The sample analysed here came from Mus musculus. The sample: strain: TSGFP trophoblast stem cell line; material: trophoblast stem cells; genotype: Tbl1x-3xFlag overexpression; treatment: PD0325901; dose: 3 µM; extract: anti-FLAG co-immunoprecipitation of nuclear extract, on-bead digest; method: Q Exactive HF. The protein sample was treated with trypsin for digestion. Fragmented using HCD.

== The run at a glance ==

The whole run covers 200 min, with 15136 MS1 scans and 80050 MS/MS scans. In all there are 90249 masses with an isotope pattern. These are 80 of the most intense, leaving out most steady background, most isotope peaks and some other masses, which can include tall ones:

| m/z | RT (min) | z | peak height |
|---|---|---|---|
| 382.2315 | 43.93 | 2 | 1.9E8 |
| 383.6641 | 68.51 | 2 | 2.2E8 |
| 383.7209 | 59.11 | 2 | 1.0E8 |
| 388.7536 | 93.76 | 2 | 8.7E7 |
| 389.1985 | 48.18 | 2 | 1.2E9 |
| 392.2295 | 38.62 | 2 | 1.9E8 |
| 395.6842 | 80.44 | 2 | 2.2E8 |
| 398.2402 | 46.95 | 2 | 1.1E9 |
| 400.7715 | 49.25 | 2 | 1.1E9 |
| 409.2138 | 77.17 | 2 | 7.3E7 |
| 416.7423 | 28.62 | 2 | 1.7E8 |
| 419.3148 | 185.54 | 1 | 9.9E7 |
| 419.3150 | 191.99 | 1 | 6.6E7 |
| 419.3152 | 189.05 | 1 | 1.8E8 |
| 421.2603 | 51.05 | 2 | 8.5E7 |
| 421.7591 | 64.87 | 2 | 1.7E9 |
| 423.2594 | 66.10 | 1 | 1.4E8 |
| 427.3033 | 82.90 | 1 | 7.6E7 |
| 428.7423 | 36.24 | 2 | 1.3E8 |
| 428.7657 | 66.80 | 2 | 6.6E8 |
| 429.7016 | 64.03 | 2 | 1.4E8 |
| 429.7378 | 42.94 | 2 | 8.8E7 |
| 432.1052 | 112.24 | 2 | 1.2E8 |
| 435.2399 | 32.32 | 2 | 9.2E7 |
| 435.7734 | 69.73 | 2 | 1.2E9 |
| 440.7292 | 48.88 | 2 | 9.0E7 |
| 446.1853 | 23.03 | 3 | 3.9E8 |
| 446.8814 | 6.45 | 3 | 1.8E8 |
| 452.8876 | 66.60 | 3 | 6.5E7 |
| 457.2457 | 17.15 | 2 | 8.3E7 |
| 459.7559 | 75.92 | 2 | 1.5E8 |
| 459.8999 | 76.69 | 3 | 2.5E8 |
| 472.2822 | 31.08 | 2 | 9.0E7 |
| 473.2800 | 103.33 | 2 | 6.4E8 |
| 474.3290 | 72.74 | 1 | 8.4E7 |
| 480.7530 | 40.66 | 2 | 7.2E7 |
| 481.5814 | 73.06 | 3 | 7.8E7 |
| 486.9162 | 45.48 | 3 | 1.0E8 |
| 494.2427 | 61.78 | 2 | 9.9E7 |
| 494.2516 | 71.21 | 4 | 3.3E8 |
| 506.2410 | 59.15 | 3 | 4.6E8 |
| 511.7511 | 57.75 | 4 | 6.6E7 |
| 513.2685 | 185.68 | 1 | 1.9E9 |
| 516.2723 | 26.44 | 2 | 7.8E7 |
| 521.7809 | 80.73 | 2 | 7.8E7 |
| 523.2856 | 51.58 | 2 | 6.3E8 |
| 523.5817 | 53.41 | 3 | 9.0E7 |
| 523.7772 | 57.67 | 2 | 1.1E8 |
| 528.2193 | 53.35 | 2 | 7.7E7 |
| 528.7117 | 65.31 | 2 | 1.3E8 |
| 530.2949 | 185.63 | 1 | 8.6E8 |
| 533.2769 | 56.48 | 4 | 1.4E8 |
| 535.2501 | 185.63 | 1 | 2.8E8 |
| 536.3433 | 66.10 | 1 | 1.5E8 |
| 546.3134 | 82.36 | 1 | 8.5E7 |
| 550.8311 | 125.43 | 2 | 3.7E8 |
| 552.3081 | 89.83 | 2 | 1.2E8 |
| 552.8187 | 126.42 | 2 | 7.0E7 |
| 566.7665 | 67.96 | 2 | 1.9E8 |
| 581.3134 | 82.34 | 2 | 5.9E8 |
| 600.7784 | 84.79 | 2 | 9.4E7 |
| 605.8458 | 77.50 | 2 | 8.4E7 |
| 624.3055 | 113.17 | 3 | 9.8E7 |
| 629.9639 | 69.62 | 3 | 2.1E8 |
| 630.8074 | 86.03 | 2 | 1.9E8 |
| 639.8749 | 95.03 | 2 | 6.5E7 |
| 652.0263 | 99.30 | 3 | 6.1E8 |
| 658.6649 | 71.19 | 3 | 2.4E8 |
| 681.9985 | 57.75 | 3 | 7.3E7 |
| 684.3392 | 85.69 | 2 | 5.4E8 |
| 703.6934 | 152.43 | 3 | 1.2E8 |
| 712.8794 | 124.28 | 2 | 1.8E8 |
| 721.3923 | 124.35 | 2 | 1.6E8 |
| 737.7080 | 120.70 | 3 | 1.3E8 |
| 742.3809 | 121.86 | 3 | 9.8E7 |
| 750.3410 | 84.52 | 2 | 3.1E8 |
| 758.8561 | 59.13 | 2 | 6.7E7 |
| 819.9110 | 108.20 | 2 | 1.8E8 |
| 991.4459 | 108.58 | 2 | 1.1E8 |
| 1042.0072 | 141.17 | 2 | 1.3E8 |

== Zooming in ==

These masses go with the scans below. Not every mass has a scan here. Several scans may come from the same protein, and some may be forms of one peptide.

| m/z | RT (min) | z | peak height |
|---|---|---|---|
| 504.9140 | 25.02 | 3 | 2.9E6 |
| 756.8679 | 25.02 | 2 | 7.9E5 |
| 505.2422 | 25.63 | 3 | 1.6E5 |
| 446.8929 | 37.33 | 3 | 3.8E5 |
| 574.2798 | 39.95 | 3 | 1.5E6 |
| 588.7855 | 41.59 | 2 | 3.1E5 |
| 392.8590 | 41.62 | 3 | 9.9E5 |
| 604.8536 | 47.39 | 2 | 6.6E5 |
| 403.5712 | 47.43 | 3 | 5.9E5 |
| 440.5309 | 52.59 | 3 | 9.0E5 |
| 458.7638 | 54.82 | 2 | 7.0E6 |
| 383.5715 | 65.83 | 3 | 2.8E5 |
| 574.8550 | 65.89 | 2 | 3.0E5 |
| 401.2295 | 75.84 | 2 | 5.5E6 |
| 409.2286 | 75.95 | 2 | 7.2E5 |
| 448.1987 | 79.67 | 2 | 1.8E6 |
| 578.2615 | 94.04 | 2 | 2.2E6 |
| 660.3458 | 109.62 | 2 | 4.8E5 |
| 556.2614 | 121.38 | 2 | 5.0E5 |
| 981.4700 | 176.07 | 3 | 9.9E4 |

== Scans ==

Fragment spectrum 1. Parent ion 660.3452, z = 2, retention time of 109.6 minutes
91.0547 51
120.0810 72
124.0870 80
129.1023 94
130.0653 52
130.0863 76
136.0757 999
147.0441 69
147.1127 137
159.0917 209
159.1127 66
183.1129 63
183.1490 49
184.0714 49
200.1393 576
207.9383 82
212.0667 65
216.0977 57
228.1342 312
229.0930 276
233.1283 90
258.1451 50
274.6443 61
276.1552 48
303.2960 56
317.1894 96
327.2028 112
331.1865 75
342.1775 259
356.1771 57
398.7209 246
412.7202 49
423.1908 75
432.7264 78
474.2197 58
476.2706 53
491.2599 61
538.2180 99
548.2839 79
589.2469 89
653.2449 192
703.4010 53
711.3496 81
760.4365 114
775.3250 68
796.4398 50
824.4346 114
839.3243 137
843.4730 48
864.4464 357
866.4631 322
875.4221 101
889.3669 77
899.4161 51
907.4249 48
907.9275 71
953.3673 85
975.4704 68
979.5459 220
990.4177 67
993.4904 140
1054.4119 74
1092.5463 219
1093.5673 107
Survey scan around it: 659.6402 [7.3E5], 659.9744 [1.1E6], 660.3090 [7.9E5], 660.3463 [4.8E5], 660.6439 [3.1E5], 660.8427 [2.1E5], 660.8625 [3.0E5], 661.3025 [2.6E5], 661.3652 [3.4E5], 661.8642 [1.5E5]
Potential peptides:
* NIVEPTSGDLFK: 90%
From: Proliferation marker protein Ki-67 (Mki67, E9PVX6)
Ions assigned:
| m/z | ion |
|---|---|
| 147.11 | y1+ +K |
| 864.45 | y8+ |
| 432.73 | y8++ |
| 993.49 | y9+ +E |
| 228.13 | b2+ +NI |
| 327.20 | b3+ +V |
| 129.10 | y1-H2O+ |
| 130.09 | y1-NH3+ |
| 975.47 | y9-H2O+ |
| 200.14 | a2+ |
| 120.08 | Imm-F |
Apparently also in the isolation window: NNLIYQVDTLK (2+), giving b2+ 229.09, b3+ 342.18, y4+ 476.27, y6+ 703.40, y7+ 866.46, y8+ 979.55

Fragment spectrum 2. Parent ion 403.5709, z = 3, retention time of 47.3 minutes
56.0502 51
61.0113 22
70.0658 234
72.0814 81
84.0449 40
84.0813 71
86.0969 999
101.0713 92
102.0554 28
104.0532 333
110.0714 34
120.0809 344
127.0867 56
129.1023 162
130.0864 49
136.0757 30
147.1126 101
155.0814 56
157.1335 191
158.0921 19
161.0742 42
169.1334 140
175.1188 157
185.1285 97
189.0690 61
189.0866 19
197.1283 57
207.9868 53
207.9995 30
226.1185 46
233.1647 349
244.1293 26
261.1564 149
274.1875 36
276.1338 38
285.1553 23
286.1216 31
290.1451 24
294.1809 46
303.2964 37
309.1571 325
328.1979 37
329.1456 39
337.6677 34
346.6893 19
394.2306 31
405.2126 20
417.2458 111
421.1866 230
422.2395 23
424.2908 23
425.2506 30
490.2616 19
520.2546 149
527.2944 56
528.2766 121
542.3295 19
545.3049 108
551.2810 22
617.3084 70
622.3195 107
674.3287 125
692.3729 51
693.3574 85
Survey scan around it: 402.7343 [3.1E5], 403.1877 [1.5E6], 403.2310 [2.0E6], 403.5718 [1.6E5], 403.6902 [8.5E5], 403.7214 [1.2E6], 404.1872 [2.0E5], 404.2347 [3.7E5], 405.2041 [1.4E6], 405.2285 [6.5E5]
Potential peptides:
* KAQPLEGPAGLK: 90%
From: Proliferation marker protein Ki-67 (Mki67, E9PVX6)
Ions assigned:
| m/z | ion |
|---|---|
| 147.11 | y1+ +K |
| 542.33 | y6+ |
| 328.20 | b3+ +KAQ |
| 425.25 | b4+ +P |
| 129.10 | y1-H2O+ |
| 130.09 | y1-NH3+ |
| 261.16 | b5-NH3++ |
| 226.12 | int(GPA) |
| 70.07 | Imm-P |
| 84.04 | Imm-E-H2O |
| 84.08 | Imm-K-NH3 |
| 86.10 | Imm-L/I |
| 101.07 | Imm-Q |
| 102.06 | Imm-E |
Apparently also in the isolation window: MGPVMDR (2+), giving y1+ 175.12, b2+ 189.07, b3+ 286.12, y2+ 290.15, y3+ 421.19, y4+ 520.25, y5+ 617.31, y6+ 674.33

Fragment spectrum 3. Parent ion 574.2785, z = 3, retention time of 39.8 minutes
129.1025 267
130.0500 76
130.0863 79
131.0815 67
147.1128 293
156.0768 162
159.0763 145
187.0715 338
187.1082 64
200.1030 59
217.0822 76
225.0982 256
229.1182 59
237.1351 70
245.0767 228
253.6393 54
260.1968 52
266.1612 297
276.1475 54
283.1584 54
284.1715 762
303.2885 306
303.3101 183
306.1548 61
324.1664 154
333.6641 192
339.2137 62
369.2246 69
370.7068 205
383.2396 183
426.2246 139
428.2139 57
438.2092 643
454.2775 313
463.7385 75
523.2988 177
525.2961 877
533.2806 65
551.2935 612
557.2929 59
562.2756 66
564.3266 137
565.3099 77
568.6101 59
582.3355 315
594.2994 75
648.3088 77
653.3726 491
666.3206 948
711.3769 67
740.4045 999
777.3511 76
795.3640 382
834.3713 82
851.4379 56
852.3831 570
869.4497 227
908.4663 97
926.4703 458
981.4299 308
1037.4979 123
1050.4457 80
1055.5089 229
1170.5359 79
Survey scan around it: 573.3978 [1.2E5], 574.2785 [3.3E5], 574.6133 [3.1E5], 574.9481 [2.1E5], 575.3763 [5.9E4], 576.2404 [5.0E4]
Potential peptides:
* HSVNLDEGESAQAVHK: 99%
From: Proliferation marker protein Ki-67 (Mki67, E9PVX6)
Ions assigned:
| m/z | ion |
|---|---|
| 147.11 | y1+ +K |
| 284.17 | y2+ +H |
| 383.24 | y3+ +V |
| 454.28 | y4+ +A |
| 582.34 | y5+ +Q |
| 653.37 | y6+ +A |
| 740.40 | y7+ +S |
| 370.71 | y7++ |
| 869.45 | y8+ +E |
| 926.47 | y9+ +G |
| 463.74 | y9++ |
| 1055.51 | y10+ +E |
| 1170.54 | y11+ +D |
| 225.10 | b2+ +HS |
| 324.17 | b3+ +V |
| 438.21 | b4+ +N |
| 551.29 | b5+ +L |
| 276.15 | b5++ |
| 666.32 | b6+ +D |
| 333.66 | b6++ |
| 795.36 | b7+ +E |
| 852.38 | b8+ +G |
| 981.43 | b9+ +E |
| 129.10 | y1-H2O+ |
| 130.09 | y1-NH3+ |
| 266.16 | y2-H2O+ |
| 565.31 | y5-NH3+ |
| 283.16 | y5-NH3++ |
| 851.44 | y8-H2O+ |
| 426.22 | y8-H2O++ |
| 908.47 | y9-H2O+ |
| 1037.50 | y10-H2O+ |
| 306.15 | b3-H2O+ |
| 533.28 | b5-H2O+ |
| 648.31 | b6-H2O+ |
| 777.35 | b7-H2O+ |
| 834.37 | b8-H2O+ |
| 1050.45 | b10-H2O+ |
| 523.30 | a5+ |
| 568.61 | precursor-NH3+++ |
| 131.08 | int(SA-CO) |
| 159.08 | int(SA) |
| 187.07 | int(EG) |
| 187.11 | int(SV) |
| 200.10 | int(AQ) |
| 217.08 | int(ES) |
| 229.12 | int(LD) |
| 237.14 | int(VH) |
| 245.08 | int(DE) |

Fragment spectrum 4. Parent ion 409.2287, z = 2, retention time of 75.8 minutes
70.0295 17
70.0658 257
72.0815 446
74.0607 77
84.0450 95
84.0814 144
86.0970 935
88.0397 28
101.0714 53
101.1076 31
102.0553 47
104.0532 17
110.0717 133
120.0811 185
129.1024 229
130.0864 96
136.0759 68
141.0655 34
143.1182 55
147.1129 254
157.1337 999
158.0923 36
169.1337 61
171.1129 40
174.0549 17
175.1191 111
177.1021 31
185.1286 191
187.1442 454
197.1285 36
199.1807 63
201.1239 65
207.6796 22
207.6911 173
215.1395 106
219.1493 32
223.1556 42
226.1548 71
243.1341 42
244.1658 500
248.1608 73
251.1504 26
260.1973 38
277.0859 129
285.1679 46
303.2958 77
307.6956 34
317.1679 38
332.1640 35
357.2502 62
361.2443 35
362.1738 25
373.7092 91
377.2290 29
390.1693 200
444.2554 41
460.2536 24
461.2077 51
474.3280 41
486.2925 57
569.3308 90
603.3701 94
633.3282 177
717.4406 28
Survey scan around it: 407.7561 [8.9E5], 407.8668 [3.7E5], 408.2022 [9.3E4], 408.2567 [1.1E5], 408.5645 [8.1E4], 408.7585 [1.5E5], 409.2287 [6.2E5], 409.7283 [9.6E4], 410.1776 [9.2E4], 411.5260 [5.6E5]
Potential peptides:
* AIM(ox)EIPK: 99%
From: Proliferation marker protein Ki-67 (Mki67, E9PVX6)
Ions assigned:
| m/z | ion |
|---|---|
| 147.11 | y1+ +K |
| 244.17 | y2+ +P |
| 357.25 | y3+ +I |
| 486.29 | y4+ +E |
| 633.33 | y5+ +M(ox) |
| 317.17 | y5++ |
| 373.71 | y6++ +I |
| 185.13 | b2+ +AI |
| 332.16 | b3+ +M(ox) |
| 461.21 | b4+ +E |
| 129.10 | y1-H2O+ |
| 130.09 | y1-NH3+ |
| 226.15 | y2-H2O+ |
| 569.33 | y5-CH4SO+ |
| 285.17 | y5-CH4SO++ |
| 157.13 | a2+ |
| 377.23 | precursor-CH4SO++ |
| 215.14 | int(EI-CO) |
| 243.13 | int(EI) |
| 277.09 | int(M(ox)E) |
| 390.17 | int(IM(ox)E) |
| 70.07 | Imm-P |
| 84.05 | Imm-E-H2O |
| 84.08 | Imm-K-NH3 |
| 86.10 | Imm-L/I |
| 101.11 | Imm-K |
| 102.06 | Imm-E |
| 104.05 | Imm-M |

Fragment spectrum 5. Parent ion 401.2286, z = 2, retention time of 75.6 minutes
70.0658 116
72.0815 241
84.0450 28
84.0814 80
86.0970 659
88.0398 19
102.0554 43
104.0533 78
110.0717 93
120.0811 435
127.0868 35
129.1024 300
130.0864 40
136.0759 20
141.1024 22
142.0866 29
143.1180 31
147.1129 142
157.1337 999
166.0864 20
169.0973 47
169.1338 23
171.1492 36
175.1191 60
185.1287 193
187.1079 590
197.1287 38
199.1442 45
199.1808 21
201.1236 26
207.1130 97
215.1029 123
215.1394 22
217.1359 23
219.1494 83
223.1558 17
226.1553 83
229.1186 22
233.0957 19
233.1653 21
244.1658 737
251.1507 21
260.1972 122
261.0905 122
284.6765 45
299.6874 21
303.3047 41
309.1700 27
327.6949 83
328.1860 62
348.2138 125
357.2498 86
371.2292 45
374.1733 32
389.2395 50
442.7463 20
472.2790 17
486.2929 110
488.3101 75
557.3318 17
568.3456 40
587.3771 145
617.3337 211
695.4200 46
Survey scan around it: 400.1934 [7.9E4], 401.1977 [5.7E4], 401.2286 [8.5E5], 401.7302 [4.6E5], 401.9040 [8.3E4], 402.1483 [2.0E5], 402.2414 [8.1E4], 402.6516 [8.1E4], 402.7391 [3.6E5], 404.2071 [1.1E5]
Against scan 4, this peptide measures about 16.00 Da lighter. Recurring here: that scan's b2+, y1+, y2+, y3+ and y4+. Shifted by that mass, divided by the ion's charge: that scan's y5+ to 617.33, y5++ to 309.17.
Potential peptides:
* AIMEIPK: 98%
From: Proliferation marker protein Ki-67 (Mki67, E9PVX6)
Ions assigned:
| m/z | ion |
|---|---|
| 147.11 | y1+ +K |
| 244.17 | y2+ +P |
| 357.25 | y3+ +I |
| 486.29 | y4+ +E |
| 617.33 | y5+ +M |
| 309.17 | y5++ |
| 185.13 | b2+ +AI |
| 129.10 | y1-H2O+ |
| 130.09 | y1-NH3+ |
| 226.16 | y2-H2O+ |
| 157.13 | a2+ |
| 233.10 | int(ME-CO) |
| 261.09 | int(ME) |
| 374.17 | int(IME) |
| 70.07 | Imm-P |
| 84.05 | Imm-E-H2O |
| 84.08 | Imm-K-NH3 |
| 86.10 | Imm-L/I |
| 102.06 | Imm-E |
| 104.05 | Imm-M |

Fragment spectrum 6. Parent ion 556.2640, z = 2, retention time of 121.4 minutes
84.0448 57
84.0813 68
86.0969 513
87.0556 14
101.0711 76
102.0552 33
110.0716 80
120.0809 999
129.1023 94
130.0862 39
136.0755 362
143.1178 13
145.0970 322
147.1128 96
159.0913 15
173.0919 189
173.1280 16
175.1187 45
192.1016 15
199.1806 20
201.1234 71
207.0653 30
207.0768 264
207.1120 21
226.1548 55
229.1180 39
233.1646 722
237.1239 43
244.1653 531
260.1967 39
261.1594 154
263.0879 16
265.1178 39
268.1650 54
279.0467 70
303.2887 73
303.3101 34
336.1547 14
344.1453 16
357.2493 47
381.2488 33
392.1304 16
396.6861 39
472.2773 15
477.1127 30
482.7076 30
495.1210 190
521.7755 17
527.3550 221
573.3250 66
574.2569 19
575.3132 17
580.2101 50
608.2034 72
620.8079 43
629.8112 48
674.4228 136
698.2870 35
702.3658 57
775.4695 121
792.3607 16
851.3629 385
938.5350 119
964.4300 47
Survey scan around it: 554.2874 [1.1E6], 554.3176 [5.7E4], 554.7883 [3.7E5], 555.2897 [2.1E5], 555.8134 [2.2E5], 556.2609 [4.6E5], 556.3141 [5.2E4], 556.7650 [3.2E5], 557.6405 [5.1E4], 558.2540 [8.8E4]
Potential peptides:
* FLC(mmts)ETDIPK: 99%
From: Proliferation marker protein Ki-67 (Mki67, E9PVX6)
Ions assigned:
| m/z | ion |
|---|---|
| 147.11 | y1+ +K |
| 244.17 | y2+ +P |
| 357.25 | y3+ +I |
| 472.28 | y4+ +D |
| 573.33 | y5+ +T |
| 702.37 | y6+ +E |
| 851.36 | y7+ +C(mmts) |
| 261.16 | b2+ +FL |
| 129.10 | y1-H2O+ |
| 130.09 | y1-NH3+ |
| 226.15 | y2-H2O+ |
| 233.16 | a2+ |
| 201.12 | int(DI-CO) |
| 229.12 | int(DI) |
| 263.09 | int(LC(mmts)) |
| 279.05 | int(C(mmts)E) |
| 392.13 | int(LC(mmts)E) |
| 495.12 | int(C(mmts)ETD) |
| 84.04 | Imm-E-H2O |
| 84.08 | Imm-K-NH3 |
| 86.10 | Imm-L/I |
| 102.06 | Imm-E |
| 120.08 | Imm-F |

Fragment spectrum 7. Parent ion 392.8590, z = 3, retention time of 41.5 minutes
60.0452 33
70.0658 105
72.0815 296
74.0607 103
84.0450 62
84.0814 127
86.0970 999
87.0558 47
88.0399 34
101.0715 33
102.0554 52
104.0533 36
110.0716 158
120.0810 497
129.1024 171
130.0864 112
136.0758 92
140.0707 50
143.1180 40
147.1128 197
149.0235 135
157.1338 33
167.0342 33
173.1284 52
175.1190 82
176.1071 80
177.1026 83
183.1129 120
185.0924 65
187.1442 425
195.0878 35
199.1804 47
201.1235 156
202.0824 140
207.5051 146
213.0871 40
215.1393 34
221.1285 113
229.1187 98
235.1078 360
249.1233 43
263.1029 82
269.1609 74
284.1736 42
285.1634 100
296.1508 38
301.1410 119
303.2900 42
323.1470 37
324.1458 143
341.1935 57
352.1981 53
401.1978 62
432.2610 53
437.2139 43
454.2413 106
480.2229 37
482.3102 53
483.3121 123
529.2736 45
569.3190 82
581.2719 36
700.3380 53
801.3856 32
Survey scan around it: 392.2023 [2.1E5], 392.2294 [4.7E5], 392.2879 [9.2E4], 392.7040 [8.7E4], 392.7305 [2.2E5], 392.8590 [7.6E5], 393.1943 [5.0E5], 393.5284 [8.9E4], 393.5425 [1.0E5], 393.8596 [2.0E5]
Potential peptides:
* LDFTGNSTGHK: 99%
From: Proliferation marker protein Ki-67 (Mki67, E9PVX6)
Ions assigned:
| m/z | ion |
|---|---|
| 147.11 | y1+ +K |
| 74.06 | y1++ |
| 284.17 | y2+ +H |
| 341.19 | y3+ +G |
| 529.27 | y5+ +ST |
| 700.34 | y7+ +GN |
| 801.39 | y8+ +T |
| 401.20 | y8++ |
| 229.12 | b2+ +LD |
| 129.10 | y1-H2O+ |
| 130.09 | y1-NH3+ |
| 201.12 | a2+ |
| 60.05 | Imm-S |
| 84.08 | Imm-K-NH3 |
| 86.10 | Imm-L/I |
| 87.06 | Imm-N |
| 88.04 | Imm-D |
| 110.07 | Imm-H |
| 120.08 | Imm-F |

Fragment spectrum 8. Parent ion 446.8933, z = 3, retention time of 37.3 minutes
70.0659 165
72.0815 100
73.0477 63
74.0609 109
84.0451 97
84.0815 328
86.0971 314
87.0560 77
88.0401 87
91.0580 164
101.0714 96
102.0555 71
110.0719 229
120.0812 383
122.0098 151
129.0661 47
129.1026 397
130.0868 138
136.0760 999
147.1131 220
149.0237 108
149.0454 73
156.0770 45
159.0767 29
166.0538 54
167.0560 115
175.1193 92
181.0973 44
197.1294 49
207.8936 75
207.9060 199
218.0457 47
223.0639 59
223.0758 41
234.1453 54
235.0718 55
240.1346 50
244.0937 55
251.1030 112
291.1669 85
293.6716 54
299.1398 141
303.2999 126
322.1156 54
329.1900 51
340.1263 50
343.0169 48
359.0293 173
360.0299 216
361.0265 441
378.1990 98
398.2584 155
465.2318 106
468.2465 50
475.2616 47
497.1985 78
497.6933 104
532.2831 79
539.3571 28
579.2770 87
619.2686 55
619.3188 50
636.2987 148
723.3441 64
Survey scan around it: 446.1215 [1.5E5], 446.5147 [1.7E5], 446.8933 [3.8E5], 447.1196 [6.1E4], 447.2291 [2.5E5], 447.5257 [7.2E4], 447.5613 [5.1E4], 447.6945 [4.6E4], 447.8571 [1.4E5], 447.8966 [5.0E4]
Potential peptides:
* QKLDFAGNSSGSK: 99%
From: Proliferation marker protein Ki-67 (Mki67, E9PVX6)
Ions assigned:
| m/z | ion |
|---|---|
| 147.11 | y1+ +K |
| 74.06 | y1++ |
| 234.15 | y2+ +S |
| 291.17 | y3+ +G |
| 378.20 | y4+ +S |
| 465.23 | y5+ +S |
| 579.28 | y6+ +N |
| 636.30 | y7+ +G |
| 129.10 | y1-H2O+ |
| 130.09 | y1-NH3+ |
| 619.27 | y7-NH3+ |
| 240.13 | b2-NH3+ |
| 468.25 | b4-NH3+ |
| 101.07 | a1+ |
| 84.05 | Imm-Q-NH3 |
| 84.08 | Imm-K-NH3 |
| 86.10 | Imm-L/I |
| 87.06 | Imm-N |
| 88.04 | Imm-D |
| 120.08 | Imm-F |

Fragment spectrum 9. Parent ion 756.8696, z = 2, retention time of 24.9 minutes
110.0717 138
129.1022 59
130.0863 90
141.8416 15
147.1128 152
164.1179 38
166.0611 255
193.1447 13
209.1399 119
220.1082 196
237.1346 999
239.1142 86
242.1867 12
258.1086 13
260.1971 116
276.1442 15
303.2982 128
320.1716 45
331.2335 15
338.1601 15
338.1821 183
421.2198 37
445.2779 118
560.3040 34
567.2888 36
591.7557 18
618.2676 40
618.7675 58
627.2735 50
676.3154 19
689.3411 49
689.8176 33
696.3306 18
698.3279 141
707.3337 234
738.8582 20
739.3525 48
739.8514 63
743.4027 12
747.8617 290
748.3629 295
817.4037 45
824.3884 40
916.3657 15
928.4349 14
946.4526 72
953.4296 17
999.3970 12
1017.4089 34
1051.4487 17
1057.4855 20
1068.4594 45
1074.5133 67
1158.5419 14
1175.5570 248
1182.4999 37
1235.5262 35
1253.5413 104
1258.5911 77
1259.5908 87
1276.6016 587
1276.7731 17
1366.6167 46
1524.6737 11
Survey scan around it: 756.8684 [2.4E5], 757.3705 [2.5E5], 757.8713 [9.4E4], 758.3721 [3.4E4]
Potential peptides:
* VHTTQEQEDNAIK: 99%
From: Proliferation marker protein Ki-67 (Mki67, E9PVX6)
Ions assigned:
| m/z | ion |
|---|---|
| 147.11 | y1+ +K |
| 260.20 | y2+ +I |
| 331.23 | y3+ +A |
| 445.28 | y4+ +N |
| 560.30 | y5+ +D |
| 689.34 | y6+ +E |
| 817.40 | y7+ +Q |
| 946.45 | y8+ +E |
| 1074.51 | y9+ +Q |
| 1175.56 | y10+ +T |
| 1276.60 | y11+ +T |
| 707.33 | y12++ +H |
| 237.13 | b2+ +VH |
| 338.18 | b3+ +T |
| 567.29 | b5+ +TQ |
| 696.33 | b6+ +E |
| 824.39 | b7+ +Q |
| 953.43 | b8+ +E |
| 1068.46 | b9+ +D |
| 1182.50 | b10+ +N |
| 591.76 | b10++ |
| 1253.54 | b11+ +A |
| 627.27 | b11++ |
| 1366.62 | b12+ +I |
| 129.10 | y1-H2O+ |
| 130.09 | y1-NH3+ |
| 242.19 | y2-H2O+ |
| 928.43 | y8-H2O+ |
| 1057.49 | y9-NH3+ |
| 1258.59 | y11-H2O+ |
| 698.33 | y12-H2O++ |
| 320.17 | b3-H2O+ |
| 421.22 | b4-H2O+ |
| 1235.53 | b11-H2O+ |
| 618.27 | b11-H2O++ |
| 209.14 | a2+ |
| 747.86 | precursor-H2O++ |
| 239.11 | int(HT) |
| 258.11 | int(QE) |
| 110.07 | Imm-H |
| 618.77 | b11-H2O++ isotope |
| 748.36 | precursor-H2O++ isotope |
| 1259.59 | y11-H2O+ isotope |

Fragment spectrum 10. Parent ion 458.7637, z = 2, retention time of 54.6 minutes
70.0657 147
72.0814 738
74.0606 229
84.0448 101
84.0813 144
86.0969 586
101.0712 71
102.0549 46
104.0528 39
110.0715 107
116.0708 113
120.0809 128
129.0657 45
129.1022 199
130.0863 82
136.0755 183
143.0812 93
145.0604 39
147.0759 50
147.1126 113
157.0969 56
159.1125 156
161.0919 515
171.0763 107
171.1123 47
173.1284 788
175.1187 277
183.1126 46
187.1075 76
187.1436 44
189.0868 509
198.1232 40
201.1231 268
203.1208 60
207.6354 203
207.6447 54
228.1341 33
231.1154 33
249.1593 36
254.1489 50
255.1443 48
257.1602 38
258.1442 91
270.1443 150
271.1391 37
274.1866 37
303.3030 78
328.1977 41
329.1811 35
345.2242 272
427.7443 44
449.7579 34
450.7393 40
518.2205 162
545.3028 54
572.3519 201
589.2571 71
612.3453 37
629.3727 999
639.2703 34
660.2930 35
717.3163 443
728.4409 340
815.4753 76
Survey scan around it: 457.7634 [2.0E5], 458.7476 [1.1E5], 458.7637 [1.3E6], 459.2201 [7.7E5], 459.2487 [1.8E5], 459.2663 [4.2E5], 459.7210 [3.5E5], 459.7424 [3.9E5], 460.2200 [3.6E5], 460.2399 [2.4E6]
Potential peptides:
* TSVGNIAVR: 99%
From: Proliferation marker protein Ki-67 (Mki67, E9PVX6)
Ions assigned:
| m/z | ion |
|---|---|
| 175.12 | y1+ +R |
| 274.19 | y2+ +V |
| 345.22 | y3+ +A |
| 572.35 | y5+ +NI |
| 629.37 | y6+ +G |
| 728.44 | y7+ +V |
| 815.48 | y8+ +S |
| 189.09 | b2+ +TS |
| 257.16 | y2-NH3+ |
| 328.20 | y3-NH3+ |
| 612.35 | y6-NH3+ |
| 171.08 | b2-H2O+ |
| 270.14 | b3-H2O+ |
| 74.06 | a1+ |
| 161.09 | a2+ |
| 449.76 | precursor-H2O++ |
| 129.10 | int(VG-CO) |
| 157.10 | int(VG) |
| 159.11 | int(SV-CO) |
| 171.11 | int(AV) |
| 187.11 | int(SV) |
| 228.13 | int(NI) |
| 271.14 | int(VGN) |
| 72.08 | Imm-V |
| 86.10 | Imm-L/I |

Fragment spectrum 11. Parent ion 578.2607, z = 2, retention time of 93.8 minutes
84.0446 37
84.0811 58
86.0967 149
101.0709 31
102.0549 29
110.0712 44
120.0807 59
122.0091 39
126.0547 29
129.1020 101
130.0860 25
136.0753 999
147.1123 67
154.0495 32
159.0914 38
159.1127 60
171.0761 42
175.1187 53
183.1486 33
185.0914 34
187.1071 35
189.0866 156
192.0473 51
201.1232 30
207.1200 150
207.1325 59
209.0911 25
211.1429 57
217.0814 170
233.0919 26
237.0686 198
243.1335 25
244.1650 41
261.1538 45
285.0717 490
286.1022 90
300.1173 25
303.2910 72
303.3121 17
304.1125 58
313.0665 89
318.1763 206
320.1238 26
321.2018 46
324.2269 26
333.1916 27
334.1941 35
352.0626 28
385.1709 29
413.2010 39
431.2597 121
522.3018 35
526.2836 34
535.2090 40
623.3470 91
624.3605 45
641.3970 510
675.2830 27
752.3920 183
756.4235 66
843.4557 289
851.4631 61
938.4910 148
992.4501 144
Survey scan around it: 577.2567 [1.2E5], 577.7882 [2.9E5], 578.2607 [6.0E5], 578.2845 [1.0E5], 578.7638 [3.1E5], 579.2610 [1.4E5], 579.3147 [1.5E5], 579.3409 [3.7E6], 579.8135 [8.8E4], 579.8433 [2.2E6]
Potential peptides:
* YC(mmts)SDPLIGNK: 99%
From: Proliferation marker protein Ki-67 (Mki67, E9PVX6)
Ions assigned:
| m/z | ion |
|---|---|
| 147.11 | y1+ +K |
| 261.15 | y2+ +N |
| 318.18 | y3+ +G |
| 431.26 | y4+ +I |
| 641.40 | y6+ +PL |
| 321.20 | y6++ |
| 756.42 | y7+ +D |
| 843.46 | y8+ +S |
| 992.45 | y9+ +C(mmts) |
| 313.07 | b2+ +YC(mmts) |
| 129.10 | y1-H2O+ |
| 130.09 | y1-NH3+ |
| 285.07 | a2+ |
| 183.15 | int(PL-CO) |
| 211.14 | int(PL) |
| 300.12 | int(SDP) |
| 324.23 | int(PLI) |
| 352.06 | int(C(mmts)SD) |
| 413.20 | int(SDPL) |
| 84.08 | Imm-K-NH3 |
| 86.10 | Imm-L/I |
| 136.08 | Imm-Y |

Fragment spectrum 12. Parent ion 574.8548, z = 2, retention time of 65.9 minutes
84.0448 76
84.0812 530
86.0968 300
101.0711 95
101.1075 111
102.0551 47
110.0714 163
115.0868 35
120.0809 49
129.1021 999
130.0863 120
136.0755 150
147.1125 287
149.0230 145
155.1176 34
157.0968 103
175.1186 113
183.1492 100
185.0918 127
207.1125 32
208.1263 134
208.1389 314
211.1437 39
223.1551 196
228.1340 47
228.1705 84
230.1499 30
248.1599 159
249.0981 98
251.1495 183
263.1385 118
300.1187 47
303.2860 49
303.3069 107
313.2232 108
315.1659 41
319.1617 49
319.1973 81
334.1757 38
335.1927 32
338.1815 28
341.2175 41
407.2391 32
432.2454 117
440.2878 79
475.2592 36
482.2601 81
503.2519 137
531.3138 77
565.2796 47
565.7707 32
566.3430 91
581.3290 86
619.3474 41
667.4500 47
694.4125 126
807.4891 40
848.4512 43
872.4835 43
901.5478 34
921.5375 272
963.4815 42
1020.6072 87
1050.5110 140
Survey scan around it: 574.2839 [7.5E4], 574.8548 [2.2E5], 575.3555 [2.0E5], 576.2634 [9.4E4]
Potential peptides:
* KVNIIVYATK: 99%
From: Proliferation marker protein Ki-67 (Mki67, E9PVX6)
Ions assigned:
| m/z | ion |
|---|---|
| 147.11 | y1+ +K |
| 248.16 | y2+ +T |
| 319.20 | y3+ +A |
| 482.26 | y4+ +Y |
| 581.33 | y5+ +V |
| 694.41 | y6+ +I |
| 807.49 | y7+ +I |
| 921.54 | y8+ +N |
| 1020.61 | y9+ +V |
| 228.17 | b2+ +KV |
| 667.45 | b6+ |
| 901.55 | b8+ +YA |
| 129.10 | y1-H2O+ |
| 130.09 | y1-NH3+ |
| 230.15 | y2-H2O+ |
| 211.14 | b2-NH3+ |
| 101.11 | a1+ |
| 566.34 | precursor-NH3++ |
| 334.18 | int(VYA) |
| 341.22 | int(NII) |
| 440.29 | int(VNII) |
| 84.08 | Imm-K-NH3 |
| 86.10 | Imm-L/I |
| 136.08 | Imm-Y |

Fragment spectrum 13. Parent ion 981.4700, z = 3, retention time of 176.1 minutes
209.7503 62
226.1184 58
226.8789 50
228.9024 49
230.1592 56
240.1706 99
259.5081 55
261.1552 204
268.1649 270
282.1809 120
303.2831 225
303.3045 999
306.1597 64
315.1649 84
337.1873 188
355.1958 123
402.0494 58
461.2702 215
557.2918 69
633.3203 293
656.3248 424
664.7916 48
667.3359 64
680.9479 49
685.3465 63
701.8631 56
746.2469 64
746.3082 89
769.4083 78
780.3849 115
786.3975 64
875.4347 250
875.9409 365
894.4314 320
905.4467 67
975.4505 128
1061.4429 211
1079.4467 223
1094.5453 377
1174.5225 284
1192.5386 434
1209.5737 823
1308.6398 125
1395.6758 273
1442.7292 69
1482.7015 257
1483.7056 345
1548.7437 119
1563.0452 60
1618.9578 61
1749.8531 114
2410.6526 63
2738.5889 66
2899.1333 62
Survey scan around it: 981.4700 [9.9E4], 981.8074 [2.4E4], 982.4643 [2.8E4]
Potential peptides:
* LATAAEQTC(mmts)SGLPGLSSVDISNFGDSINK picked at isotope +1: 99%
From: Proliferation marker protein Ki-67 (Mki67, E9PVX6)
Ions assigned:
| m/z | ion |
|---|---|
| 261.16 | y2+ +NK |
| 461.27 | y4+ +SI |
| 633.32 | y6+ +GD |
| 780.38 | y7+ +F |
| 894.43 | y8+ +N |
| 1094.55 | y10+ +IS |
| 1209.57 | y11+ +D |
| 1308.64 | y12+ +V |
| 1395.68 | y13+ +S |
| 1482.70 | y14+ +S |
| 1749.85 | y17+ +PGL |
| 875.43 | y17++ |
| 557.29 | b6+ |
| 685.35 | b7+ +Q |
| 786.40 | b8+ +T |
| 1079.45 | b11+ +C(mmts)SG |
| 1192.54 | b12+ +L |
| 268.16 | b3-H2O+ |
| 667.34 | b7-H2O+ |
| 1061.44 | b11-H2O+ |
| 1174.52 | b12-H2O+ |
| 975.45 | precursor-NH3+++ |
| 315.16 | int(ISN) |
| 355.20 | int(SGLP) |
| 875.94 | y17++ isotope |
| 1483.71 | y14+ isotope |

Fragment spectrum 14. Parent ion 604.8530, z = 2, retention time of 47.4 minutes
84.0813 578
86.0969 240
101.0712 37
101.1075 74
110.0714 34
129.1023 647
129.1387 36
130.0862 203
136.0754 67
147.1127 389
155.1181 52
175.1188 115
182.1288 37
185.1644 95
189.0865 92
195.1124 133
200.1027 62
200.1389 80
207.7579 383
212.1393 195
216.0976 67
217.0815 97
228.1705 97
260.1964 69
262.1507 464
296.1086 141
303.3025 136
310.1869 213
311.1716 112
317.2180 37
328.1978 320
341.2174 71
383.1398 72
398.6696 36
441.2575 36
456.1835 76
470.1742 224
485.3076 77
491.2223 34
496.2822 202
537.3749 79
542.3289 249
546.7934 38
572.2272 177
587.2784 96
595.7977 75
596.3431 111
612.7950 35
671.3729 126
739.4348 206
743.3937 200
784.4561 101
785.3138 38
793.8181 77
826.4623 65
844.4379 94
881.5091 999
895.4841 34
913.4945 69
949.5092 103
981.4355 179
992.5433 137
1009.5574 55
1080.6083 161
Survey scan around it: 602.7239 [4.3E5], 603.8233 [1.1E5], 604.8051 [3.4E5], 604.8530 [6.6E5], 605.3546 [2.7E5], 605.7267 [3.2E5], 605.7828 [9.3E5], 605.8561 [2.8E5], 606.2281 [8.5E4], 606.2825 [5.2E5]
Same neutral mass as scan 2, in a different charge state and at about the same time. Shared peaks include that scan's b3+, y1+ and y6+.
Potential peptides:
* KAQPLEGPAGLK: 99%
From: Proliferation marker protein Ki-67 (Mki67, E9PVX6)
Ions assigned:
| m/z | ion |
|---|---|
| 147.11 | y1+ +K |
| 260.20 | y2+ +L |
| 317.22 | y3+ +G |
| 485.31 | y5+ +PA |
| 542.33 | y6+ +G |
| 671.37 | y7+ +E |
| 784.46 | y8+ +L |
| 881.51 | y9+ +P |
| 441.26 | y9++ |
| 1009.56 | y10+ +Q |
| 1080.61 | y11+ +A |
| 200.14 | b2+ +KA |
| 328.20 | b3+ +Q |
| 949.51 | b10+ |
| 129.10 | y1-H2O+ |
| 130.09 | y1-NH3+ |
| 992.54 | y10-NH3+ |
| 496.28 | y10-H2O++ |
| 182.13 | b2-H2O+ |
| 310.19 | b3-H2O+ |
| 311.17 | b3-NH3+ |
| 101.11 | a1+ |
| 596.34 | precursor-NH3++ |
| 200.10 | int(AQ) |
| 84.08 | Imm-K-NH3 |
| 86.10 | Imm-L/I |
| 101.07 | Imm-Q |

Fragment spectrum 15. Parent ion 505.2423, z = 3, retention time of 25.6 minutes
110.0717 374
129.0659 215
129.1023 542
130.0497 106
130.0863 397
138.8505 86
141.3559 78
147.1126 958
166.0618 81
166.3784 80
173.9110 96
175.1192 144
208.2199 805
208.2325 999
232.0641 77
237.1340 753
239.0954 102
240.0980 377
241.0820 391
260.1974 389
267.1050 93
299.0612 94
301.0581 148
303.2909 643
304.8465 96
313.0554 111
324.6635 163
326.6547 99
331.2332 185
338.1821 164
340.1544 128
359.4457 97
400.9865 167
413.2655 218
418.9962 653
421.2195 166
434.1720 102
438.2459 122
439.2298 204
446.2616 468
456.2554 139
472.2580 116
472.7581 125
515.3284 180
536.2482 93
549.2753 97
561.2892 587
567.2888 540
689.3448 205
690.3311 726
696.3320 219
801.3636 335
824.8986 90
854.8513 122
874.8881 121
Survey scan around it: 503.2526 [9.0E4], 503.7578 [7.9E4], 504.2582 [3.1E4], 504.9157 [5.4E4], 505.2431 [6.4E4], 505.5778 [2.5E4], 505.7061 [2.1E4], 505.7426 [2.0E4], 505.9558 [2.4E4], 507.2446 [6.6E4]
Relative to scan 9, the neutral mass is about 0.98 Da heavier. Shared peaks include that scan's b2+, b3+, b5+, b6+, y1+, y2+ and y3+. Moved by the same mass: that scan's y4+ to 446.26, y5+ to 561.29, y6+ to 690.33.
Potential peptides:
* VHTTQEQEDN(deam)AIK: 99%
From: Proliferation marker protein Ki-67 (Mki67, E9PVX6)
Ions assigned:
| m/z | ion |
|---|---|
| 147.11 | y1+ +K |
| 260.20 | y2+ +I |
| 331.23 | y3+ +A |
| 446.26 | y4+ +N(deam) |
| 561.29 | y5+ +D |
| 690.33 | y6+ +E |
| 237.13 | b2+ +VH |
| 338.18 | b3+ +T |
| 439.23 | b4+ +T |
| 567.29 | b5+ +Q |
| 696.33 | b6+ +E |
| 129.10 | y1-H2O+ |
| 130.09 | y1-NH3+ |
| 801.36 | y7-NH3+ |
| 421.22 | b4-H2O+ |
| 549.28 | b5-H2O+ |
| 340.15 | b6-NH3++ |
| 110.07 | Imm-H |

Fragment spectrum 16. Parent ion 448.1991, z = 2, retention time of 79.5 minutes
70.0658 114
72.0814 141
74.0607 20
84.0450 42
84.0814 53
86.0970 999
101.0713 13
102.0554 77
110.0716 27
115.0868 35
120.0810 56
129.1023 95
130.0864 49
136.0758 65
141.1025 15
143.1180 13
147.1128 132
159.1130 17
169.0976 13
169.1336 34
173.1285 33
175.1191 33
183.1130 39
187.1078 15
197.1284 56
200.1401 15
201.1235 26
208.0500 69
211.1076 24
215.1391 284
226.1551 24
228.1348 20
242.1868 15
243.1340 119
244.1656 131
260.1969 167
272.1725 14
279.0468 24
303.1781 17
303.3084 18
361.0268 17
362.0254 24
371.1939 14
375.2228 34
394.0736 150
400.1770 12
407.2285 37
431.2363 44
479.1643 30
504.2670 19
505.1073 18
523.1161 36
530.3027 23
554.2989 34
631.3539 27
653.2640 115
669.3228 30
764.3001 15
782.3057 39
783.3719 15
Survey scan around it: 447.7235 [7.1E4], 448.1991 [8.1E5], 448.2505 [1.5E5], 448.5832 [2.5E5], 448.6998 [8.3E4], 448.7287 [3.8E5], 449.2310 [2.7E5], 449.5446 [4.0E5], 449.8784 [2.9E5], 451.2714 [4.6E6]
Potential peptides:
* LEC(mmts)EDIK: 99%
From: Proliferation marker protein Ki-67 (Mki67, E9PVX6)
Ions assigned:
| m/z | ion |
|---|---|
| 147.11 | y1+ +K |
| 260.20 | y2+ +I |
| 375.22 | y3+ +D |
| 504.27 | y4+ +E |
| 653.26 | y5+ +C(mmts) |
| 782.31 | y6+ +E |
| 243.13 | b2+ +LE |
| 129.10 | y1-H2O+ |
| 130.09 | y1-NH3+ |
| 242.19 | y2-H2O+ |
| 764.30 | y6-H2O+ |
| 215.14 | a2+ |
| 279.05 | int(EC(mmts)) |
| 394.07 | int(C(mmts)ED) |
| 523.12 | int(EC(mmts)ED) |
| 84.05 | Imm-E-H2O |
| 84.08 | Imm-K-NH3 |
| 86.10 | Imm-L/I |
| 102.06 | Imm-E |
Apparently also in the isolation window: VSSPVLETVQQR (3+), giving y1+ 175.12, b2+ 187.11, y2+ 303.18, b4+ 371.19, y3+ 431.24, y4+ 530.30, y5+ 631.35

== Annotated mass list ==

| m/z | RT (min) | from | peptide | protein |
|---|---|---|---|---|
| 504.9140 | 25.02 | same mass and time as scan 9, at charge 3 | VHTTQEQEDNAIK | Mki67 |
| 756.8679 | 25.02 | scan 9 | VHTTQEQEDNAIK | Mki67 |
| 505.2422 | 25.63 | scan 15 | VHTTQEQEDN(deam)AIK | Mki67 |
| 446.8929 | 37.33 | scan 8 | QKLDFAGNSSGSK | Mki67 |
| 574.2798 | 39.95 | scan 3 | HSVNLDEGESAQAVHK | Mki67 |
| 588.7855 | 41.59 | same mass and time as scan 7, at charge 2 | LDFTGNSTGHK | Mki67 |
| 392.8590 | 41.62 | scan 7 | LDFTGNSTGHK | Mki67 |
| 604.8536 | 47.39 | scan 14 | KAQPLEGPAGLK | Mki67 |
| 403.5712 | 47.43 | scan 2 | KAQPLEGPAGLK | Mki67 |
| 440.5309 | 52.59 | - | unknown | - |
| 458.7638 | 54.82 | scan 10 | TSVGNIAVR | Mki67 |
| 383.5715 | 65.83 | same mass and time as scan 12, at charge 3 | KVNIIVYATK | Mki67 |
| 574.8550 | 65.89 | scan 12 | KVNIIVYATK | Mki67 |
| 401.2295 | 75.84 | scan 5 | AIMEIPK | Mki67 |
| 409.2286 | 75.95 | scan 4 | AIM(ox)EIPK | Mki67 |
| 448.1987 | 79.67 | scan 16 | LEC(mmts)EDIK | Mki67 |
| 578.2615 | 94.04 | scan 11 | YC(mmts)SDPLIGNK | Mki67 |
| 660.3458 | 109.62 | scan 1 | NIVEPTSGDLFK | Mki67 |
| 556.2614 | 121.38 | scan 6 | FLC(mmts)ETDIPK | Mki67 |
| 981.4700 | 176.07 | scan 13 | LATAAEQTC(mmts)SGLPGLSSVDISNFGDSINK picked at isotope +1 | Mki67 |

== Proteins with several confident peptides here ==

- Scans 1, 2, 3, 4, 5, 6, 7, 8, 9, 10, 11, 12, 13, 14, 15 and 16: 13 peptides of Proliferation marker protein Ki-67 (Mki67, E9PVX6). These scans cover residues 187-198, 336-351, 427-455, 547-555, 945-954, 965-976, 1051-1057, 1178-1190, 1300-1310, 1627-1646, 1687-1696 and 1722-1730 of its 3177 residues.